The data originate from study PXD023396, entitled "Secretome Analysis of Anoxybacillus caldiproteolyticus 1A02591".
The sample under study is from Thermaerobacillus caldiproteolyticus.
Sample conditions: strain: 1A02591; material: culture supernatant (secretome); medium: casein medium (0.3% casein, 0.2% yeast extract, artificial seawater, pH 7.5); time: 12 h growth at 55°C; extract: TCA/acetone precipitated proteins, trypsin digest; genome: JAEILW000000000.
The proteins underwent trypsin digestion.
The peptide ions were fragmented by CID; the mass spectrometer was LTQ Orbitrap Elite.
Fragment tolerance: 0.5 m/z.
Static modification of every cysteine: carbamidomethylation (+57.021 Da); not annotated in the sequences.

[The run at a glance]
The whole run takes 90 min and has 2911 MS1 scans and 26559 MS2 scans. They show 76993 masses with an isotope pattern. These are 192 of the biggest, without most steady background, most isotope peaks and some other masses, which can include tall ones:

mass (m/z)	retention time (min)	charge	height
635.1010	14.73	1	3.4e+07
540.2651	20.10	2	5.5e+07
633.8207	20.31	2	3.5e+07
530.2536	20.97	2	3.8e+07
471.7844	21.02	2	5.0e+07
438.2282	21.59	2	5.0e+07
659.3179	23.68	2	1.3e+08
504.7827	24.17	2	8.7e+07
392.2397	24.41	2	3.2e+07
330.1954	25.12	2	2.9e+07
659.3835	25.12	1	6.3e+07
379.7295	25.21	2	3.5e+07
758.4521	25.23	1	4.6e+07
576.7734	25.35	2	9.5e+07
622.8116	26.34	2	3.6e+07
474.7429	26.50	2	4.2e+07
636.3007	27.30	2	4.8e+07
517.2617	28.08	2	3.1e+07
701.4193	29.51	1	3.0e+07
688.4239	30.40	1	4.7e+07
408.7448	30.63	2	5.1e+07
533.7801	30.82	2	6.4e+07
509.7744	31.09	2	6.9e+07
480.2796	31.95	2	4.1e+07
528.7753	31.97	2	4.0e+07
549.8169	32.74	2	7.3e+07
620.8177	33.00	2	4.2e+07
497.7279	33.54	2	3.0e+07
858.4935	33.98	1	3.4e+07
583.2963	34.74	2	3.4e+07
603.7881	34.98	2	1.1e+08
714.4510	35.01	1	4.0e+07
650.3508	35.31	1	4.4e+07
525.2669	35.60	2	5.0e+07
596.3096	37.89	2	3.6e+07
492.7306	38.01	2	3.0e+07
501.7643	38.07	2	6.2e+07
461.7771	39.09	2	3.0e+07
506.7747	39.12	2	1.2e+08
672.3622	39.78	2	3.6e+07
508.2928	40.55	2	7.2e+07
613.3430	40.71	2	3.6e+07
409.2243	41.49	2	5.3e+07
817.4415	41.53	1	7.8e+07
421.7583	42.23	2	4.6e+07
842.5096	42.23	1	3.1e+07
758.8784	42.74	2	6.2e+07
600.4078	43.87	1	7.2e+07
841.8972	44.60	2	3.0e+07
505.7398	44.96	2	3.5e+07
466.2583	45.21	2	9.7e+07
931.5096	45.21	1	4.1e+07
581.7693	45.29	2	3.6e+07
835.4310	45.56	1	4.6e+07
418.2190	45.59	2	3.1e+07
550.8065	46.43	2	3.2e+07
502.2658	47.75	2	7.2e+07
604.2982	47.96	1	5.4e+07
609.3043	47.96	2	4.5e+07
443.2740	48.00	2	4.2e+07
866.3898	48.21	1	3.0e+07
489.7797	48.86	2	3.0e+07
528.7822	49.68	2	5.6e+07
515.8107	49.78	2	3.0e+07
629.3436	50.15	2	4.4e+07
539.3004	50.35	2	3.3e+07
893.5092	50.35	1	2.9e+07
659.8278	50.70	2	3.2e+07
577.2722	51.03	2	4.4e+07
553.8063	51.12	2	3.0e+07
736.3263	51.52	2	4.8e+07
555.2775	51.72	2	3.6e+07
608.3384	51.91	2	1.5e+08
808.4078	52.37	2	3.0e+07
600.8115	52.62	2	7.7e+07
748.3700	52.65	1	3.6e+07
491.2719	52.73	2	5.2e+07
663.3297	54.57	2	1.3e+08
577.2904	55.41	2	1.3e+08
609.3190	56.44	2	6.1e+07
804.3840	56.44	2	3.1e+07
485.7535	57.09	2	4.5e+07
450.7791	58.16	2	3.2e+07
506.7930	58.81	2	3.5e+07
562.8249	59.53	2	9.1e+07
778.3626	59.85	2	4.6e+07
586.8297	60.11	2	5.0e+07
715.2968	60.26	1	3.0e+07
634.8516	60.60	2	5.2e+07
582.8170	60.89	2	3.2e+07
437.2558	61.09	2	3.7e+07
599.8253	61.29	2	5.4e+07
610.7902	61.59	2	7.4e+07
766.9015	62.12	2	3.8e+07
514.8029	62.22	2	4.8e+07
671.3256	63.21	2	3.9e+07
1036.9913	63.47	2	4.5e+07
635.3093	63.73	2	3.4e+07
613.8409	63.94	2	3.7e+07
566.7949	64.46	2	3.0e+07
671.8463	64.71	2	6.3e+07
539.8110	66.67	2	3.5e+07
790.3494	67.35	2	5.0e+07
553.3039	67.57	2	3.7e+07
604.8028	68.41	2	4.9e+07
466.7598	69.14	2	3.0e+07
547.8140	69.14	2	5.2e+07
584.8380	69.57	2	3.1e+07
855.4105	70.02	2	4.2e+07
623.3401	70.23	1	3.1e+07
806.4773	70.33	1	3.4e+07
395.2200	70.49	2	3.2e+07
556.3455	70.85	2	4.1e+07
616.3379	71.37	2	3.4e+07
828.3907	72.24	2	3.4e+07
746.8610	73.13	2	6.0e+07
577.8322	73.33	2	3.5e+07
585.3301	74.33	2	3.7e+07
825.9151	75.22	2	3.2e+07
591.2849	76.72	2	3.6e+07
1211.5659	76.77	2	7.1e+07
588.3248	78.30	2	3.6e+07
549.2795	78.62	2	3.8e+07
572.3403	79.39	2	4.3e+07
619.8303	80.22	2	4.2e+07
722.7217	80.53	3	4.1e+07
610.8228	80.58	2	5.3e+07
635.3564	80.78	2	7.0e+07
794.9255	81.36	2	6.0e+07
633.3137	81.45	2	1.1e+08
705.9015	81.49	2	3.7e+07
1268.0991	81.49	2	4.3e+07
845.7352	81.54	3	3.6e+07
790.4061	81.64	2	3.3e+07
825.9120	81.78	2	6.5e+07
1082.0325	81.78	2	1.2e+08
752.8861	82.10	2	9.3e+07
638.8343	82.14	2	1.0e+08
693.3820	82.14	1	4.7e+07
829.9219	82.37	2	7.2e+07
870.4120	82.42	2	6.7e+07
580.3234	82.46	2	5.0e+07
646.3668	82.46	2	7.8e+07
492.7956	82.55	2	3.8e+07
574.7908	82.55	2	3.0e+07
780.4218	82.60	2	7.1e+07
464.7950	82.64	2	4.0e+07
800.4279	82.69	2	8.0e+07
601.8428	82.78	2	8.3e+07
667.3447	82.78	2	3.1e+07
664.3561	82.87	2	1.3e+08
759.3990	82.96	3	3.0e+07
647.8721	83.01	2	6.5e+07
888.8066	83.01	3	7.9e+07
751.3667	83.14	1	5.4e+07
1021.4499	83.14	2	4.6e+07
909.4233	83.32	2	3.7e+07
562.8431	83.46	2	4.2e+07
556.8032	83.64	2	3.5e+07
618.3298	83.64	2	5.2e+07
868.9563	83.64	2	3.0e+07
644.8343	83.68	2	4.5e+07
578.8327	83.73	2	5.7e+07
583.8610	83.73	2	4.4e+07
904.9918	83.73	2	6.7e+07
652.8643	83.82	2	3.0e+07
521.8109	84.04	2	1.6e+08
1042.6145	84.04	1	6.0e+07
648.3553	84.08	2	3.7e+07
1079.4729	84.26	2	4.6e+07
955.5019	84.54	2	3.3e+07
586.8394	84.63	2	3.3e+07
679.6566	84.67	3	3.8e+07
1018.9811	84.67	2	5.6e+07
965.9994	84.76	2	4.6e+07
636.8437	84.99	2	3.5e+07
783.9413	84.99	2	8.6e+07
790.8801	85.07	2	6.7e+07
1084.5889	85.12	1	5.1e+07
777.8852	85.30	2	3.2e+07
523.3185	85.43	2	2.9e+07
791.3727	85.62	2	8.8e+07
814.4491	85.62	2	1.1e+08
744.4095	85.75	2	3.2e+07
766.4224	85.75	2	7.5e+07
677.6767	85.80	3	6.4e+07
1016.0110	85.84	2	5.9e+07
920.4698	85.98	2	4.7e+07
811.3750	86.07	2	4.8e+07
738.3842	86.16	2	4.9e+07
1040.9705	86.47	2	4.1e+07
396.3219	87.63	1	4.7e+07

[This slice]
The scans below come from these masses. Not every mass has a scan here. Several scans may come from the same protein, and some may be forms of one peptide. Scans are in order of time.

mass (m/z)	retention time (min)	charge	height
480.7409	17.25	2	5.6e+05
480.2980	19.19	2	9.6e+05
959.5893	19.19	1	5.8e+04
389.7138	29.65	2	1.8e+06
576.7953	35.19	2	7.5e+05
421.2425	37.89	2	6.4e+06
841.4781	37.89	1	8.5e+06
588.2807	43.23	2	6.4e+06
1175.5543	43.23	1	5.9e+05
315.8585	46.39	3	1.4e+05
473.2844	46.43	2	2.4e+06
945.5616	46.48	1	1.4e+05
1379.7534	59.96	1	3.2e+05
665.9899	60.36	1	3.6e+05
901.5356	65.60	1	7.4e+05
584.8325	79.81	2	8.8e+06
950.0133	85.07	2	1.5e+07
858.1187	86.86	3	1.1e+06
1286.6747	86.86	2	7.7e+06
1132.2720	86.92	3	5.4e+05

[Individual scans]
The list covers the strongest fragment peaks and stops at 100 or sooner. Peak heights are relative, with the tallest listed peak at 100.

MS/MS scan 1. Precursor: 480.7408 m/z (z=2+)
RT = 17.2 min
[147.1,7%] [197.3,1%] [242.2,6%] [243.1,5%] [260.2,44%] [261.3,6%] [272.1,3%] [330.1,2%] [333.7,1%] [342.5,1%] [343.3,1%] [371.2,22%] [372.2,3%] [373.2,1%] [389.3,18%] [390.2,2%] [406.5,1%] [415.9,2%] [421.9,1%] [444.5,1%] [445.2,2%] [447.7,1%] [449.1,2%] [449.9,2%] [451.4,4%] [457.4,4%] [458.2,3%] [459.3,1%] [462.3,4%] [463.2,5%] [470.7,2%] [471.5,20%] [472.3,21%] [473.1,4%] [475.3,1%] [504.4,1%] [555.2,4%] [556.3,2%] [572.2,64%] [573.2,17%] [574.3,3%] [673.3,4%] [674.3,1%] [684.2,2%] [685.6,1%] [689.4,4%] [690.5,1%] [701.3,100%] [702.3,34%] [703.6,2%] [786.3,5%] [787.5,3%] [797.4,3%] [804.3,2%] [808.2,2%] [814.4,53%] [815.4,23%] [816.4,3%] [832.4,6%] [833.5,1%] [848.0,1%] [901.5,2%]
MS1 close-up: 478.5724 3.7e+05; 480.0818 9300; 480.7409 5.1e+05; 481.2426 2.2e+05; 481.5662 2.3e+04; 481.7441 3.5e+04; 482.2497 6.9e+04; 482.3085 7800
Ranked matches:
#1 RDANDELK	99%
From: Ribosome-recycling factor (frr, A0A7V9Z4P4, Thermaerobacillus caldiproteolyticus)
Assignments:
mz,ion
701.3,b6
572.2,b5
814.4,b7
260.2,y2
702.3,b6 iso1
815.4,b7 iso1
371.2,y3-H2O
471.5,precursor-H2O^2+
389.3,y3
573.2,b5 iso1
147.1,y1
242.2,y2-H2O
673.3,a6
555.2,b5-NH3
689.4,y6
797.4,b7-NH3
272.1,b2
390.2,y3 iso1
556.3,b5-NH3 iso1
690.5,y6 iso1

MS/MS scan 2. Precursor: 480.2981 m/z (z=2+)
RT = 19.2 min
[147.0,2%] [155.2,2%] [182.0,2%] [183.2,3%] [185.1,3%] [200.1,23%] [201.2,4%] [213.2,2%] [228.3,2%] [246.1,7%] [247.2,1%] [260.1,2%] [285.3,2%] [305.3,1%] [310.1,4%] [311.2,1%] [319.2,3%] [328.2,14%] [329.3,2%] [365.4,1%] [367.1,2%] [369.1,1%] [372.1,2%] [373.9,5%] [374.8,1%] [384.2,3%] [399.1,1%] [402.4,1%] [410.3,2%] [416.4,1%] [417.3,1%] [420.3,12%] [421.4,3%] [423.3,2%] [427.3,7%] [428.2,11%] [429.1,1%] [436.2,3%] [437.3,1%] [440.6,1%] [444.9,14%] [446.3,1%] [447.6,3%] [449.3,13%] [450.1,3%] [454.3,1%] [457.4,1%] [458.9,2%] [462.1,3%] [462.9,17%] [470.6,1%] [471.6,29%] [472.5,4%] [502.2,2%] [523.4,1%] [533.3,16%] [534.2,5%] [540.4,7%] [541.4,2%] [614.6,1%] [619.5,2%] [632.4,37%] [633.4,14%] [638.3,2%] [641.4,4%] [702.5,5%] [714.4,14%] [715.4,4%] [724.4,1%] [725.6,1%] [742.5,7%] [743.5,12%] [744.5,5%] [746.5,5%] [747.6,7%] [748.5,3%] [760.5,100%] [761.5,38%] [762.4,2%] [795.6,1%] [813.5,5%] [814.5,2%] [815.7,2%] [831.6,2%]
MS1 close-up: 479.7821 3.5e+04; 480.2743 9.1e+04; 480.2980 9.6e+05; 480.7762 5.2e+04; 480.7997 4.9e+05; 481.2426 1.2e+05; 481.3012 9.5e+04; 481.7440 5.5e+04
Ranked matches:
#1 AKQVLTTAK	99%
From: Ribosome-recycling factor (frr, A0A7V9Z4P4, Thermaerobacillus caldiproteolyticus)
Assignments:
mz,ion
760.5,y7
761.5,y7 iso1
632.4,y6
471.6,precursor-H2O^2+
200.1,b2
533.3,y5
633.4,y6 iso1
328.2,b3
444.9,y8^2+
743.5,y7-NH3
420.3,y4
540.4,b5
427.3,b4
744.5,y7-NH3 iso1
813.5,b8
534.2,y5 iso1
641.4,b6
310.1,b3-H2O
421.4,y4 iso1
319.2,y3
183.2,b2-NH3
541.4,b5 iso1
410.3,b4-NH3
814.5,b8 iso1

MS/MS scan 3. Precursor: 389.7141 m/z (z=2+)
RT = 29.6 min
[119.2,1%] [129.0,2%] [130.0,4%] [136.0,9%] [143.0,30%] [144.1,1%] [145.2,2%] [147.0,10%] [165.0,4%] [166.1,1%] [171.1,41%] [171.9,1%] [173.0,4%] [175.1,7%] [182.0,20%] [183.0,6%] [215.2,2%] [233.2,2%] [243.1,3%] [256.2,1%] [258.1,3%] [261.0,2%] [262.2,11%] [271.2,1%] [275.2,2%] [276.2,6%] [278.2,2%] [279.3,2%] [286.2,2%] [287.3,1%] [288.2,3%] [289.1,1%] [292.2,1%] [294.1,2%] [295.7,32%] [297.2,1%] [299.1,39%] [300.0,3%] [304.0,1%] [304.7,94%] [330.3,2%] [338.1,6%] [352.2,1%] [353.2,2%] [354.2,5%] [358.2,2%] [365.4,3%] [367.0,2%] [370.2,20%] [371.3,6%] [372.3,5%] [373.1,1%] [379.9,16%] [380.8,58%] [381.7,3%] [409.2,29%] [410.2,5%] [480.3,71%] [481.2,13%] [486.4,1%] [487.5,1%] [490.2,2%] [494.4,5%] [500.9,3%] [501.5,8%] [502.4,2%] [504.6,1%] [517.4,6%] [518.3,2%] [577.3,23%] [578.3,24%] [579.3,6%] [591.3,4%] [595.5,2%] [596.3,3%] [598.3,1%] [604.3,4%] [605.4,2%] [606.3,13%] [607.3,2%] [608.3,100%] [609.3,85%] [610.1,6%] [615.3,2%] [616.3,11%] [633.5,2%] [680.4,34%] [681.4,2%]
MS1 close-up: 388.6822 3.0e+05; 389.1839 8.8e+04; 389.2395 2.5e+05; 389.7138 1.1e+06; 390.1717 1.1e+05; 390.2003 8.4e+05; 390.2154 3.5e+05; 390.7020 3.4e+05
Ranked matches:
#1 AVQAFSR	99%
From: Ribosome-recycling factor (frr, A0A7V9Z4P4, Thermaerobacillus caldiproteolyticus)
Assignments:
mz,ion
608.3,y5
304.7,y5^2+
480.3,y4
380.8,precursor-H2O^2+
171.1,b2
299.1,b3
143.0,a2
409.2,y3
370.2,b4
481.2,y4 iso1
262.2,y2
175.1,y1
371.3,b4 iso1
354.2,y6^2+
410.2,y3 iso1
591.3,y5-NH3
604.3,b6
605.4,b6 iso1

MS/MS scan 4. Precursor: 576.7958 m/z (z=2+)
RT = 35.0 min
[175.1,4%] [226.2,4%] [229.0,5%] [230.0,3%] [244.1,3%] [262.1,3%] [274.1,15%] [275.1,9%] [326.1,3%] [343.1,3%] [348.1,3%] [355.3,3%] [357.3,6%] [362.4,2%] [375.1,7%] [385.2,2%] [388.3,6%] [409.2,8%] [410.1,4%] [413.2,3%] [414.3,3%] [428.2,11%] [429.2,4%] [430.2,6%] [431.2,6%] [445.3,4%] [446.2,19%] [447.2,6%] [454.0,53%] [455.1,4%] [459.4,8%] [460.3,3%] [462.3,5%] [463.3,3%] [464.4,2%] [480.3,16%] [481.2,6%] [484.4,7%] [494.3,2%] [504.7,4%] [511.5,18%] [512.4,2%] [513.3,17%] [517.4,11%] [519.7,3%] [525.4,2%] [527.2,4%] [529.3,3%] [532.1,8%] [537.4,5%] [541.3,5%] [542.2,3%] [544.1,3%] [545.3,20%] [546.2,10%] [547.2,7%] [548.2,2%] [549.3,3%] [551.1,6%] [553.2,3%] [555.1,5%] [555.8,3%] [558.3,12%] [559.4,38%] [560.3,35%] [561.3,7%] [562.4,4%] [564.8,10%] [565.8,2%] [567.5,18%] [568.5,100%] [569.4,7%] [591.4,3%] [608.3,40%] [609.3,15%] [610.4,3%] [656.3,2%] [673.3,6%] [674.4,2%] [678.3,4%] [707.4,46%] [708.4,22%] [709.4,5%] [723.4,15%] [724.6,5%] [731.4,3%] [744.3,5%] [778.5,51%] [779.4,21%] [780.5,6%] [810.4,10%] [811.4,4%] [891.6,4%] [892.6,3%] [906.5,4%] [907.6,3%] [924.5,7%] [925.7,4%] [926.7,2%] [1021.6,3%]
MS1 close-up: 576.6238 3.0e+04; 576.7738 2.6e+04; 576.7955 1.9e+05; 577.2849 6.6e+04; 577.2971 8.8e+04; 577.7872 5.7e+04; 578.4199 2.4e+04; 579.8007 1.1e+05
Against scan 3, this peptide measures about 374.16 Da heavier. Shared peaks include scan 3's y1, y2, y3, y4 and y5. Moved by the same mass: that scan's b2 to 545.3 (b5 here), b3 to 673.3 (b6 here).
Ranked matches:
#1 MDKAVQAFSR	99%
From: Ribosome-recycling factor (frr, A0A7V9Z4P4, Thermaerobacillus caldiproteolyticus)
Assignments:
mz,ion
454.0,y8^2+
778.5,y7
707.4,y6
608.3,y5
708.4,y6 iso1
779.4,y7 iso1
545.3,b5
446.2,b4
511.5,y9^2+
480.3,y4
609.3,y5 iso1
428.2,b4-H2O
409.2,y3
375.1,b3
481.2,y4 iso1
447.2,b4 iso1
357.3,b3-H2O
673.3,b6
229.0,b2-H2O
462.3,y4-H2O
906.5,y8
175.1,y1
591.4,y5-NH3
1021.6,y9
262.1,y2
244.1,y2-H2O
907.6,y8 iso1
656.3,b6-NH3
674.4,b6 iso1

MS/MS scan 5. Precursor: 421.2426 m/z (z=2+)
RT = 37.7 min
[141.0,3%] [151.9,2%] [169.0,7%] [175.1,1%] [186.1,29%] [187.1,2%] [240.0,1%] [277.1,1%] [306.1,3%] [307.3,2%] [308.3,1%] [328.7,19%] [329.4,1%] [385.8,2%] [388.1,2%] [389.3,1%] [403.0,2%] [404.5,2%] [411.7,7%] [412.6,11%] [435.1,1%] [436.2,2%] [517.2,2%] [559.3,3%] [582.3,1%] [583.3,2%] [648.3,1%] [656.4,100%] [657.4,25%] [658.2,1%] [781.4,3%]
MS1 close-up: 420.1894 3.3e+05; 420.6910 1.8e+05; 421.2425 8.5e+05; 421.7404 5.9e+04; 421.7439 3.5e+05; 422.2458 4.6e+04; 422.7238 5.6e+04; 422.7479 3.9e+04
Ranked matches:
#1 ANPGLLEK	99%
From: Ribosome-recycling factor (frr, A0A7V9Z4P4, Thermaerobacillus caldiproteolyticus)
Assignments:
mz,ion
656.4,y6
186.1,b2
657.4,y6 iso1
328.7,y6^2+
169.0,b2-NH3
559.3,y5

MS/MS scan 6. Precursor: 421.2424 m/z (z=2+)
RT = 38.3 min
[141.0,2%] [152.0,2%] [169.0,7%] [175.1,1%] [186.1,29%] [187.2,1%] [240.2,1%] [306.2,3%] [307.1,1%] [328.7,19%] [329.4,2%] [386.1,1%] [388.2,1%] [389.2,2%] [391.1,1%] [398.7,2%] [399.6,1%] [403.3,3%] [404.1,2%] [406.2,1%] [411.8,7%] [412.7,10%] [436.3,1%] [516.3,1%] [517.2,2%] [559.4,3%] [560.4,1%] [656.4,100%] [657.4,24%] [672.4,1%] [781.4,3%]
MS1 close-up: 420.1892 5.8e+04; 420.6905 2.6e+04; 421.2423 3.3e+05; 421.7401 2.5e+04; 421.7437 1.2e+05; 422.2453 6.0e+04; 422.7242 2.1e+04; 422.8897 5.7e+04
The same precursor as scan 5. Recurring here: scan 5's b2, y5, y6 and y6^2+.
Ranked matches:
#1 ANPGLLEK	99%
From: Ribosome-recycling factor (frr, A0A7V9Z4P4, Thermaerobacillus caldiproteolyticus)
Assignments:
mz,ion
656.4,y6
186.1,b2
657.4,y6 iso1
328.7,y6^2+
169.0,b2-NH3
559.4,y5
560.4,y5 iso1

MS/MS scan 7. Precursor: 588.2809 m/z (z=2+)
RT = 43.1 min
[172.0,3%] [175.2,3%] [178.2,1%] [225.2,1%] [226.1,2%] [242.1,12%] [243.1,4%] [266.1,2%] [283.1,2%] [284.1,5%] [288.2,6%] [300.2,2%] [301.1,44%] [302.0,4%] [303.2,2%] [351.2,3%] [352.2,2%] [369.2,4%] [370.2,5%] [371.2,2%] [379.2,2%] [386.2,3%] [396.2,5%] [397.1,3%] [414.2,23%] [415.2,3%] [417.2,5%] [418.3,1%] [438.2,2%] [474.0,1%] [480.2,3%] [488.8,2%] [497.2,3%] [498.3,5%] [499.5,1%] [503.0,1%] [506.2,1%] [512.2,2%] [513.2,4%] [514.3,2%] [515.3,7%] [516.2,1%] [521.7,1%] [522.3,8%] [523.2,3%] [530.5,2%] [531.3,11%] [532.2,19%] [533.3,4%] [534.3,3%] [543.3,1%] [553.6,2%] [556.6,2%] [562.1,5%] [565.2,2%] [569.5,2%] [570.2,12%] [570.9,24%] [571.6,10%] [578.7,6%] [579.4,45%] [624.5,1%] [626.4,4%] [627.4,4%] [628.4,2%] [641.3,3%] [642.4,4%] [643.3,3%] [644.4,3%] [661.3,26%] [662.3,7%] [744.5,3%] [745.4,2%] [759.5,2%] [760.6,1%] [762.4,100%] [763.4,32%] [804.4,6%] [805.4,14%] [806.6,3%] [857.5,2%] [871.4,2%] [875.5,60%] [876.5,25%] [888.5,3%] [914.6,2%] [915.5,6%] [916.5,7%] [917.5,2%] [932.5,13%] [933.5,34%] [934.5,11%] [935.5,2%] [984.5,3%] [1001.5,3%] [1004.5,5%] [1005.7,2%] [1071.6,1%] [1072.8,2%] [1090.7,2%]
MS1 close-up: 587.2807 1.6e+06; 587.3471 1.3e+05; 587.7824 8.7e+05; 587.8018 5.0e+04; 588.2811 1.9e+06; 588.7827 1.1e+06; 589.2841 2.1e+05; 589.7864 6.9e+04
Ranked matches:
#1 NGEITEDELR	99%
From: Ribosome-recycling factor (frr, A0A7V9Z4P4, Thermaerobacillus caldiproteolyticus)
Assignments:
mz,ion
762.4,y6
875.5,y7
579.4,precursor-H2O^2+
301.1,b3
763.4,y6 iso1
661.3,y5
876.5,y7 iso1
414.2,b4
532.2,y4
531.3,y9^2+
662.3,y5 iso1
288.2,y2
396.2,b4-H2O
284.1,b3-NH3
1004.5,y8
498.3,b5-NH3
417.2,y3
533.3,y4 iso1
626.4,b6-H2O
415.2,b4 iso1
172.0,b2
984.5,b9-NH3
1001.5,b9
386.2,a4
175.2,y1
888.5,b8
497.2,b5-H2O
759.5,b7
1005.7,y8 iso1
760.6,b7 iso1
418.3,y3 iso1
499.5,b5-NH3 iso1

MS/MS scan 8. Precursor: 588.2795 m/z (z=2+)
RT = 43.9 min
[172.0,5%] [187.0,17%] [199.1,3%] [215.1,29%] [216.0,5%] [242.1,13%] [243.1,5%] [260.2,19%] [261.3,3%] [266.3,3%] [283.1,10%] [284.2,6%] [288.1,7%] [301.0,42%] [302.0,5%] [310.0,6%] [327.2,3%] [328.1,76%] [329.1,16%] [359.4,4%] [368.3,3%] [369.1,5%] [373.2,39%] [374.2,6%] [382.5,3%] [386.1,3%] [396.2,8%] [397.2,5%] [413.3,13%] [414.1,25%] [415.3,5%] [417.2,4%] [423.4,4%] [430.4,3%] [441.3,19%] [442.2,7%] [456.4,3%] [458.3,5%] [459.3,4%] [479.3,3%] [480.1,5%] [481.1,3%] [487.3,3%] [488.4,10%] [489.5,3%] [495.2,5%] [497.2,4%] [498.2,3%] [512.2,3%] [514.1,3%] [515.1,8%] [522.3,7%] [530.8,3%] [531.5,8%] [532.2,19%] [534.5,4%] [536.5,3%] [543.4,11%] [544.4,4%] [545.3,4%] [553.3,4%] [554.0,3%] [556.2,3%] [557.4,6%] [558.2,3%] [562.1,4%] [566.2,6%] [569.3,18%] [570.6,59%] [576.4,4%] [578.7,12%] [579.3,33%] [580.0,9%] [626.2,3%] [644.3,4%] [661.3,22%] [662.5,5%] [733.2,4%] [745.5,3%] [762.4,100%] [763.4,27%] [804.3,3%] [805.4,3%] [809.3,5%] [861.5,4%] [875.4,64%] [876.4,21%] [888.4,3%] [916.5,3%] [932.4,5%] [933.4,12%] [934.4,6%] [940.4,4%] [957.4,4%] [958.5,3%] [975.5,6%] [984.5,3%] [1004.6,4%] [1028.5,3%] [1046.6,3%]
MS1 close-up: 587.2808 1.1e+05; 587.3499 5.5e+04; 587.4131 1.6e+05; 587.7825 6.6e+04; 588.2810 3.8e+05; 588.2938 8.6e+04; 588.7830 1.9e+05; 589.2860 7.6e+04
The same precursor as scan 7. Recurring here: scan 7's b8, y2, y3, y4, y5, y6, y7 and y9^2+.
Ranked matches:
#1 NGEITEDELR	99%
From: Ribosome-recycling factor (frr, A0A7V9Z4P4, Thermaerobacillus caldiproteolyticus)
Assignments:
mz,ion
762.4,y6
875.4,y7
301.0,b3
579.3,precursor-H2O^2+
763.4,y6 iso1
414.1,b4
661.3,y5
876.4,y7 iso1
532.2,y4
283.1,b3-H2O
580.0,precursor-NH3^2+
531.5,y9^2+
396.2,b4-H2O
288.1,y2
415.3,b4 iso1
172.0,b2
662.5,y5 iso1
497.2,b5-H2O
417.2,y3
626.2,b6-H2O
984.5,b9-NH3
888.4,b8

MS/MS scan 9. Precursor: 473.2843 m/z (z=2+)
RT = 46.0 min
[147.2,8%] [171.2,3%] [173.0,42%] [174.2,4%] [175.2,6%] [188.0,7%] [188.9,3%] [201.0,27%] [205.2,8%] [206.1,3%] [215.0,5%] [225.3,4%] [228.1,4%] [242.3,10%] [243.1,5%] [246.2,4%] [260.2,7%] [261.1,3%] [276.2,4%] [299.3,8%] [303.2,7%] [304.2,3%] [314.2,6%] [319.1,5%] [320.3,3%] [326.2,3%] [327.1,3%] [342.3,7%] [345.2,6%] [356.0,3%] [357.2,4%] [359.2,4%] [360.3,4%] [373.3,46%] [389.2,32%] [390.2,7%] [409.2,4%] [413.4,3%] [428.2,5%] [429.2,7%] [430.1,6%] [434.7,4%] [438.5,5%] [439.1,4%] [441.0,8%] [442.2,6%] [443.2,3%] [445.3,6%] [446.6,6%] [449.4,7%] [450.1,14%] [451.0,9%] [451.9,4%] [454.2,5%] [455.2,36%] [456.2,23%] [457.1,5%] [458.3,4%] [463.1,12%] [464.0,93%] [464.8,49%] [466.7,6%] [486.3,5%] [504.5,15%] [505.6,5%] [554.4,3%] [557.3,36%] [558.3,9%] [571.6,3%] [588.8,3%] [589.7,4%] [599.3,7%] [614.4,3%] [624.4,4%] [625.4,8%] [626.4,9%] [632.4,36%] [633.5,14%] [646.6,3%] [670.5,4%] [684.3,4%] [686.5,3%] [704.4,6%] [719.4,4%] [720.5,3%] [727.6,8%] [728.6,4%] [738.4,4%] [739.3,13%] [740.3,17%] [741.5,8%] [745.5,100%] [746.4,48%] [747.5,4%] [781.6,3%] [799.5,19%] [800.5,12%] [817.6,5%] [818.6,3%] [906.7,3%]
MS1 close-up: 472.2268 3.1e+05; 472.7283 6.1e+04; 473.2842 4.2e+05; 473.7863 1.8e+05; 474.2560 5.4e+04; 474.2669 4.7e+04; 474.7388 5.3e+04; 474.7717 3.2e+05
Ranked matches:
#1 SILKDIEK	99%
From: Ribosome-recycling factor (frr, A0A7V9Z4P4, Thermaerobacillus caldiproteolyticus)
Assignments:
mz,ion
745.5,y6
464.0,precursor-H2O^2+
746.4,y6 iso1
373.3,y6^2+
173.0,a2
557.3,b5
632.4,y5
389.2,y3
201.0,b2
799.5,b7
633.5,y5 iso1
800.5,b7 iso1
558.3,b5 iso1
147.2,y1
390.2,y3 iso1
314.2,b3
486.3,y4-H2O
276.2,y2

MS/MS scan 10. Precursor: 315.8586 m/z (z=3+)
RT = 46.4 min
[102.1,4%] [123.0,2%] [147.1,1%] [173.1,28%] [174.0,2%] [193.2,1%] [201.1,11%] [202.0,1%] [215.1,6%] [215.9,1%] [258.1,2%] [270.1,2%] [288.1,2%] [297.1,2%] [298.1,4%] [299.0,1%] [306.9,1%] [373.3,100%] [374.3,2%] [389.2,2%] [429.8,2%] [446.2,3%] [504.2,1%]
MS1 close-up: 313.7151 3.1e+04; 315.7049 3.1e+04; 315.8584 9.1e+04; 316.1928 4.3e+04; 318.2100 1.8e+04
Ranked matches:
#1 SILKDIEK	99%
From: Ribosome-recycling factor (frr, A0A7V9Z4P4, Thermaerobacillus caldiproteolyticus)
Assignments:
mz,ion
373.3,y6^2+
173.1,a2
201.1,b2
429.8,y7^2+

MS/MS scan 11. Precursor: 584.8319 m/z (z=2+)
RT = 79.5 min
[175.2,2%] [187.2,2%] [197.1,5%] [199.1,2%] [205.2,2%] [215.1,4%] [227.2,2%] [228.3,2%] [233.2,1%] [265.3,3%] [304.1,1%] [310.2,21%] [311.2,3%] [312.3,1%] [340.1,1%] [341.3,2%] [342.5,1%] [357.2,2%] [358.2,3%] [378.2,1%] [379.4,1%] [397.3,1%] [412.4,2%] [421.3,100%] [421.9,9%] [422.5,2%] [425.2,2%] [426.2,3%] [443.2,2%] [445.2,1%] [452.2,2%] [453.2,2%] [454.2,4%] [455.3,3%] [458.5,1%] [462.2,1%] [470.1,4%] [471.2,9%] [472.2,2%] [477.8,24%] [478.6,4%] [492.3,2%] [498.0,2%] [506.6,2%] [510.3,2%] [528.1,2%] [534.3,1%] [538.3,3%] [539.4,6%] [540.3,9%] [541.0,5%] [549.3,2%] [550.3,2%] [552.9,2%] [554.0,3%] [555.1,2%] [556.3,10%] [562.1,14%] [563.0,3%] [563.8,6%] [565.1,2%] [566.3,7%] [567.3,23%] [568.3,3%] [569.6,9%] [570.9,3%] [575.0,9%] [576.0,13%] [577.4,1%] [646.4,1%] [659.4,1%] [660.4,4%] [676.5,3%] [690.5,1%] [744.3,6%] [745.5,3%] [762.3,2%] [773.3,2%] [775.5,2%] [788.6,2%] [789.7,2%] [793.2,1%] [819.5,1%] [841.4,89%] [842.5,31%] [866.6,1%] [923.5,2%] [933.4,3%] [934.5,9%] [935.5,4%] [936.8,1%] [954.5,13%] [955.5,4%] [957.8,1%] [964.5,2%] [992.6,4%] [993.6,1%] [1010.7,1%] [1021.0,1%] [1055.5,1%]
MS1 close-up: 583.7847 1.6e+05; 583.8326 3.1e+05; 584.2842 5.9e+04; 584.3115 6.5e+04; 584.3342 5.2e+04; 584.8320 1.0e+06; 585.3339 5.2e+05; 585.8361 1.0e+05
Ranked matches:
#1 ITIPPLTEER	99%
From: Ribosome-recycling factor (frr, A0A7V9Z4P4, Thermaerobacillus caldiproteolyticus)
Assignments:
mz,ion
421.3,y7^2+
841.4,y7
842.5,y7 iso1
477.8,y8^2+
310.2,b3-H2O
576.0,precursor-H2O^2+
954.5,y8
744.3,y6
197.1,b2-H2O
215.1,b2
955.5,y8 iso1
425.2,b4

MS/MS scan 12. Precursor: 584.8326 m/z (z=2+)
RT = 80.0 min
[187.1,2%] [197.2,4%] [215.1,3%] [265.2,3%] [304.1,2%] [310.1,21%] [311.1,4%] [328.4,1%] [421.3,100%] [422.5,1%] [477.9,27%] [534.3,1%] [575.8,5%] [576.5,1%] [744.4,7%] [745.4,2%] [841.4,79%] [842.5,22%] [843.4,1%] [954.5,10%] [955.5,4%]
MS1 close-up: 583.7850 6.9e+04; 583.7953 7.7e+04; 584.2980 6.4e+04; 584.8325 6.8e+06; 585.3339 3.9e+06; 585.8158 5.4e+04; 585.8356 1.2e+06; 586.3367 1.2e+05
The same precursor as scan 11. Recurring here: scan 11's b2, y6, y7, y7^2+, y8 and y8^2+.
Ranked matches:
#1 ITIPPLTEER	99%
From: Ribosome-recycling factor (frr, A0A7V9Z4P4, Thermaerobacillus caldiproteolyticus)
Assignments:
mz,ion
421.3,y7^2+
841.4,y7
477.9,y8^2+
842.5,y7 iso1
310.1,b3-H2O
954.5,y8
744.4,y6
575.8,precursor-H2O^2+
955.5,y8 iso1
197.2,b2-H2O
215.1,b2
745.4,y6 iso1
304.1,y2
534.3,y4

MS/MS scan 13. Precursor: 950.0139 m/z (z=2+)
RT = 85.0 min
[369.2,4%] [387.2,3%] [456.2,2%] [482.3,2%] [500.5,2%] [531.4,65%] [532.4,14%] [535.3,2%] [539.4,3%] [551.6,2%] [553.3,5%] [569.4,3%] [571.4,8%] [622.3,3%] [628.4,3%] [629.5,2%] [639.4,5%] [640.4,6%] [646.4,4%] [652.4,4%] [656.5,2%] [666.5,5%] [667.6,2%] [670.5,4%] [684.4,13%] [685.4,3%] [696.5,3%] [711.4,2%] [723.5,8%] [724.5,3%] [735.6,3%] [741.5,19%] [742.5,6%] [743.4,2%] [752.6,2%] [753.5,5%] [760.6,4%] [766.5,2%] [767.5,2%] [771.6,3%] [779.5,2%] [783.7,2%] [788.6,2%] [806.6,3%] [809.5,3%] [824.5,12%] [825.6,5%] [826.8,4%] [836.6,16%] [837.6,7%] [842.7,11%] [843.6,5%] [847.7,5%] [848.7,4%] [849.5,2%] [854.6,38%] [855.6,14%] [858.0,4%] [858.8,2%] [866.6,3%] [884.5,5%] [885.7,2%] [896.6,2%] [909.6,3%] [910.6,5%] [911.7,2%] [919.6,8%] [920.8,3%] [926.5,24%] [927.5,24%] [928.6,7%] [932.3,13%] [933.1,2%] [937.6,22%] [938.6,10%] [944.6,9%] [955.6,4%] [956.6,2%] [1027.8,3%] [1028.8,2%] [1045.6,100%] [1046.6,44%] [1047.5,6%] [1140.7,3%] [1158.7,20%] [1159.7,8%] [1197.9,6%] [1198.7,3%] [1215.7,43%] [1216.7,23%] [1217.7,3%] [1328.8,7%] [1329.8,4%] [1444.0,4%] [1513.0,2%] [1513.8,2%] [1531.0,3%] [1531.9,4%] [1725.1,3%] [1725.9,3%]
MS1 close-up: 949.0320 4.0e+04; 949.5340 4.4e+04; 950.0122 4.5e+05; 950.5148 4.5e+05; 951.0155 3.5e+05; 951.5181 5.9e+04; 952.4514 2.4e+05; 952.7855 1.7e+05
Ranked matches:
#1 AILASDLGLTPSNDGSVIR	99%
From: Ribosome-recycling factor (frr, A0A7V9Z4P4, Thermaerobacillus caldiproteolyticus)
Assignments:
mz,ion
1045.6,y10
531.4,y5
1046.6,y10 iso1
1215.7,y12
854.6,b9
927.5,y9-NH3
926.5,y9-H2O
1216.7,y12 iso1
937.6,b10-H2O
1158.7,y11
741.5,b8
836.6,b9-H2O
855.6,b9 iso1
532.4,y5 iso1
684.4,b7
938.6,b10-H2O iso1
944.6,y9
571.4,b6
723.5,b8-H2O
1159.7,y11 iso1
928.6,y9-NH3 iso1
837.6,b9-H2O iso1
1328.8,y13
666.5,b7-H2O
553.3,b6-H2O
646.4,y6
955.6,b10
1329.8,y13 iso1
858.0,y17^2+
1140.7,y11-H2O
685.4,b7 iso1
1725.9,b18 iso1
628.4,y6-H2O
724.5,b8-H2O iso1
1725.1,b18
956.6,b10 iso1
667.6,b7-H2O iso1
656.5,a7
456.2,b5

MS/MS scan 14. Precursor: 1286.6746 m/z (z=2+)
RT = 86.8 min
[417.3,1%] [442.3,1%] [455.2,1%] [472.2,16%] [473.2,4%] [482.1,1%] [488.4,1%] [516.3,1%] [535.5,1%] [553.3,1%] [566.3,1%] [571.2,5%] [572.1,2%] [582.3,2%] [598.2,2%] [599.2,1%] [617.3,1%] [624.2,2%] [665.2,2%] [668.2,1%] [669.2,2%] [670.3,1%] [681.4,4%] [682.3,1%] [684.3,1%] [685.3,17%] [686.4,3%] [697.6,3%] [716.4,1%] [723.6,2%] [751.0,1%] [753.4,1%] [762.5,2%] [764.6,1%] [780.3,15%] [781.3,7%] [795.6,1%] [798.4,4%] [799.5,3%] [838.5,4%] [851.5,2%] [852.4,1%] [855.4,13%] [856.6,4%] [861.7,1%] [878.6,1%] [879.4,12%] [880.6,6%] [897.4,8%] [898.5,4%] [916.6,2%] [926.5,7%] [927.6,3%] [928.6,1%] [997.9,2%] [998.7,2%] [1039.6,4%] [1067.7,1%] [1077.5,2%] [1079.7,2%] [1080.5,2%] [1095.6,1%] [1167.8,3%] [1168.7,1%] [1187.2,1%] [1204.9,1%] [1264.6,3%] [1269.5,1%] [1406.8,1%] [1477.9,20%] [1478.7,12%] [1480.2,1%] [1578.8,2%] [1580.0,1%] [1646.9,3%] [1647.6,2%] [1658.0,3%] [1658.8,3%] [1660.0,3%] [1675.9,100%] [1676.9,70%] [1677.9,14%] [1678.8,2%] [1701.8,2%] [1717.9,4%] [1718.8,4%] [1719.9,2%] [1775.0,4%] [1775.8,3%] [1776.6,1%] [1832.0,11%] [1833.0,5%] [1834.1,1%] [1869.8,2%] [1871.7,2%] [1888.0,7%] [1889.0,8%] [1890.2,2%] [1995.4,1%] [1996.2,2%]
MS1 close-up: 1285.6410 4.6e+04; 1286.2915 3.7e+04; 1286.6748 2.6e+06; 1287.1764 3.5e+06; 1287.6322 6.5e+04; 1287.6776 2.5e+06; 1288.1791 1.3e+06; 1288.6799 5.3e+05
Ranked matches:
#1 VTVDYYGVPTPVNQLAGINVPEAR	99%
From: Ribosome-recycling factor (frr, A0A7V9Z4P4, Thermaerobacillus caldiproteolyticus)
Assignments:
mz,ion
1675.9,y16
1676.9,y16 iso1
1477.9,y14
685.3,y6
472.2,y4
780.3,b7-H2O
855.4,y8
879.4,b8-H2O
1478.7,y14 iso1
1832.0,y18
897.4,b8
1889.0,b18 iso1
1888.0,b18
781.3,b7-H2O iso1
926.5,y9
880.6,b8-H2O iso1
1833.0,y18 iso1
571.2,y5
856.6,y8 iso1
1039.6,y10
898.5,b8 iso1
1717.9,b16
473.2,y4 iso1
1718.8,b16 iso1
1658.8,y16-NH3
1167.8,y11
686.4,y6 iso1
1658.0,y16-H2O
1646.9,b15
927.6,y9 iso1
1264.6,y12-NH3
1660.0,y16-NH3 iso1
1079.7,y20^2+
916.6,y18^2+
572.1,y5 iso1
1168.7,y11 iso1

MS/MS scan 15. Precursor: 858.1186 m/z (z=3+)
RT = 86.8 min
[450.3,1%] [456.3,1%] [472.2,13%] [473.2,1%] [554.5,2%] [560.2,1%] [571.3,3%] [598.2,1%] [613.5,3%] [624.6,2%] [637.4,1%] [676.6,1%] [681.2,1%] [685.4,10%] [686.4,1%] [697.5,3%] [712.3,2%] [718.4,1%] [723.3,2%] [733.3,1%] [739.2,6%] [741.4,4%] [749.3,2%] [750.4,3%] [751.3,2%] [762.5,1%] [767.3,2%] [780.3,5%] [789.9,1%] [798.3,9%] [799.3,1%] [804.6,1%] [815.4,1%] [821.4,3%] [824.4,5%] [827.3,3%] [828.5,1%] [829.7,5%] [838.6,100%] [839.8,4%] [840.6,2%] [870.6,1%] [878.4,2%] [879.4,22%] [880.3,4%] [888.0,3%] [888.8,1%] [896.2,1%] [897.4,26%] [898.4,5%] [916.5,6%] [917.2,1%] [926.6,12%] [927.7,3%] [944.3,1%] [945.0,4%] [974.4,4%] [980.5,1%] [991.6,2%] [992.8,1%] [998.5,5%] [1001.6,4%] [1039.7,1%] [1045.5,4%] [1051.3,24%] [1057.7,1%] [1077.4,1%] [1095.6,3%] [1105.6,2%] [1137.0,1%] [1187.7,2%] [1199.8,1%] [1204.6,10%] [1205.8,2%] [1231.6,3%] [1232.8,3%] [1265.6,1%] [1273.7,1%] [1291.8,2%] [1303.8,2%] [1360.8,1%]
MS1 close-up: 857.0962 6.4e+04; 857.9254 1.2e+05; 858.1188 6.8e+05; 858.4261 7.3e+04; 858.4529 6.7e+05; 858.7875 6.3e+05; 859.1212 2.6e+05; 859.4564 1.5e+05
The same neutral mass as scan 14, in a different charge state and at about the same time. The peaks in common include scan 14's b8, y4, y5, y6, y9 and y18^2+.
Ranked matches:
#1 VTVDYYGVPTPVNQLAGINVPEAR	99%
From: Ribosome-recycling factor (frr, A0A7V9Z4P4, Thermaerobacillus caldiproteolyticus)
Assignments:
mz,ion
838.6,y16^2+
897.4,b8
1051.3,b20^2+
472.2,y4
926.6,y9
685.4,y6
798.3,b7
916.5,y18^2+
898.4,b8 iso1
741.4,b6
1001.6,b19^2+
571.3,y5
1095.6,b10
927.7,y9 iso1
767.3,b14^2+
686.4,y6 iso1
799.3,b7 iso1
473.2,y4 iso1

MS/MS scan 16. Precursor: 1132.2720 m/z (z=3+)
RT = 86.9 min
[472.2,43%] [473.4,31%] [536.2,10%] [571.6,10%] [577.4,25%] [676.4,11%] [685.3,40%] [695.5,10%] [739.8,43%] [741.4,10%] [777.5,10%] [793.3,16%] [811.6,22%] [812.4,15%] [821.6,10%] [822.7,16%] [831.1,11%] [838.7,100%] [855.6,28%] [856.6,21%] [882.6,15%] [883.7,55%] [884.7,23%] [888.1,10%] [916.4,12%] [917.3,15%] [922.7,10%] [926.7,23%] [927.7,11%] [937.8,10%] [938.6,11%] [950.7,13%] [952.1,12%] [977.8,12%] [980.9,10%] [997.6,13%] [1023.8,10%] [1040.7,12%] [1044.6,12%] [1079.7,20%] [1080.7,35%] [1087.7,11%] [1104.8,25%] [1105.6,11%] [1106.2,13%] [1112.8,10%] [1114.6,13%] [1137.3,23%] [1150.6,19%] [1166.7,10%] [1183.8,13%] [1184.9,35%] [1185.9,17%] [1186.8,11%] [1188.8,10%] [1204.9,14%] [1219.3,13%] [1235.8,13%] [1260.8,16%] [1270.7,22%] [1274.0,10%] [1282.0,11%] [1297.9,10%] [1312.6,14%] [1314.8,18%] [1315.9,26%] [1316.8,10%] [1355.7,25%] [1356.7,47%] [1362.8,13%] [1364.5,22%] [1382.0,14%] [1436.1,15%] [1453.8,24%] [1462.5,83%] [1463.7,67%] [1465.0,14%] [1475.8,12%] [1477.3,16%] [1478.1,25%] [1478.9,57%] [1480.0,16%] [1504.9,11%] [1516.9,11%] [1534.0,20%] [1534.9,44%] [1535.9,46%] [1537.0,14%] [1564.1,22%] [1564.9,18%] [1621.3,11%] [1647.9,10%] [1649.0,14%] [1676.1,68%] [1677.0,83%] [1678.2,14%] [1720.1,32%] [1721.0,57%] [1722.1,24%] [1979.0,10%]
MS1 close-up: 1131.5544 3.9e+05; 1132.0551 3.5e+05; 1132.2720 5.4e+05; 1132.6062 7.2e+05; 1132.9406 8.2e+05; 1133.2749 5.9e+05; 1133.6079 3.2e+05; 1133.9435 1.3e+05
Compared with scan 14, the neutral mass is about 822.46 Da heavier. Recurring here: scan 14's y4, y5, y6, y8, y9, y14, y16 and y20^2+. Shifted by that mass: scan 14's b8 to 1720.1 (b16 here).
Ranked matches:
#1 ANPGLLEKVTVDYYGVPTPVNQLAGINVPEAR	99%
From: Ribosome-recycling factor (frr, A0A7V9Z4P4, Thermaerobacillus caldiproteolyticus)
Assignments:
mz,ion
838.7,y16^2+
1677.0,y16 iso1
1462.5,b28^2+
1676.1,y16
739.8,y14^2+
472.2,y4
685.3,y6
1720.1,b16
855.6,y8
1478.1,y14
1104.8,b11-H2O
1137.3,y21^2+
926.7,y9
1564.1,b14
1270.7,b24^2+
1079.7,y20^2+
950.7,b18-H2O^2+
1362.8,y13-H2O
927.7,y9 iso1
1282.0,y12
571.6,y5
695.5,b7
888.1,y17^2+
922.7,b9
1023.8,b10

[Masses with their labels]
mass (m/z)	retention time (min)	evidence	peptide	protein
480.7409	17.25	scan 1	RDANDELK	frr
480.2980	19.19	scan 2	AKQVLTTAK	frr
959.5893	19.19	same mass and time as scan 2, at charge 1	AKQVLTTAK	frr
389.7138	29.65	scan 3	AVQAFSR	frr
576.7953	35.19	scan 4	MDKAVQAFSR	frr
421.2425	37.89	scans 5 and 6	ANPGLLEK	frr
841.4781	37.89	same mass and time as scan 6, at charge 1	ANPGLLEK	frr
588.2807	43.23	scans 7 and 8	NGEITEDELR	frr
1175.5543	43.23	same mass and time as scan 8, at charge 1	NGEITEDELR	frr
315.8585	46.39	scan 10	SILKDIEK	frr
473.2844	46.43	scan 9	SILKDIEK	frr
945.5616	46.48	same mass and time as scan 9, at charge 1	SILKDIEK	frr
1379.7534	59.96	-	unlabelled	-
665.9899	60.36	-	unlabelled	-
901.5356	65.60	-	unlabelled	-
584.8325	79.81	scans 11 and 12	ITIPPLTEER	frr
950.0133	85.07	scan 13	AILASDLGLTPSNDGSVIR	frr
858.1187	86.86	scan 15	VTVDYYGVPTPVNQLAGINVPEAR	frr
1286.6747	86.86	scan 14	VTVDYYGVPTPVNQLAGINVPEAR	frr
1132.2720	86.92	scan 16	ANPGLLEKVTVDYYGVPTPVNQLAGINVPEAR	frr

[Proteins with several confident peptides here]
- Scans 1, 2, 3, 4, 5, 6, 7, 8, 9, 10, 11, 12, 13, 14, 15 and 16: 11 peptides of Ribosome-recycling factor (frr, A0A7V9Z4P4, Thermaerobacillus caldiproteolyticus). These scans cover residues 2-10, 13-22, 32-63, 73-109, 133-140 and 145-154 of its 185 residues.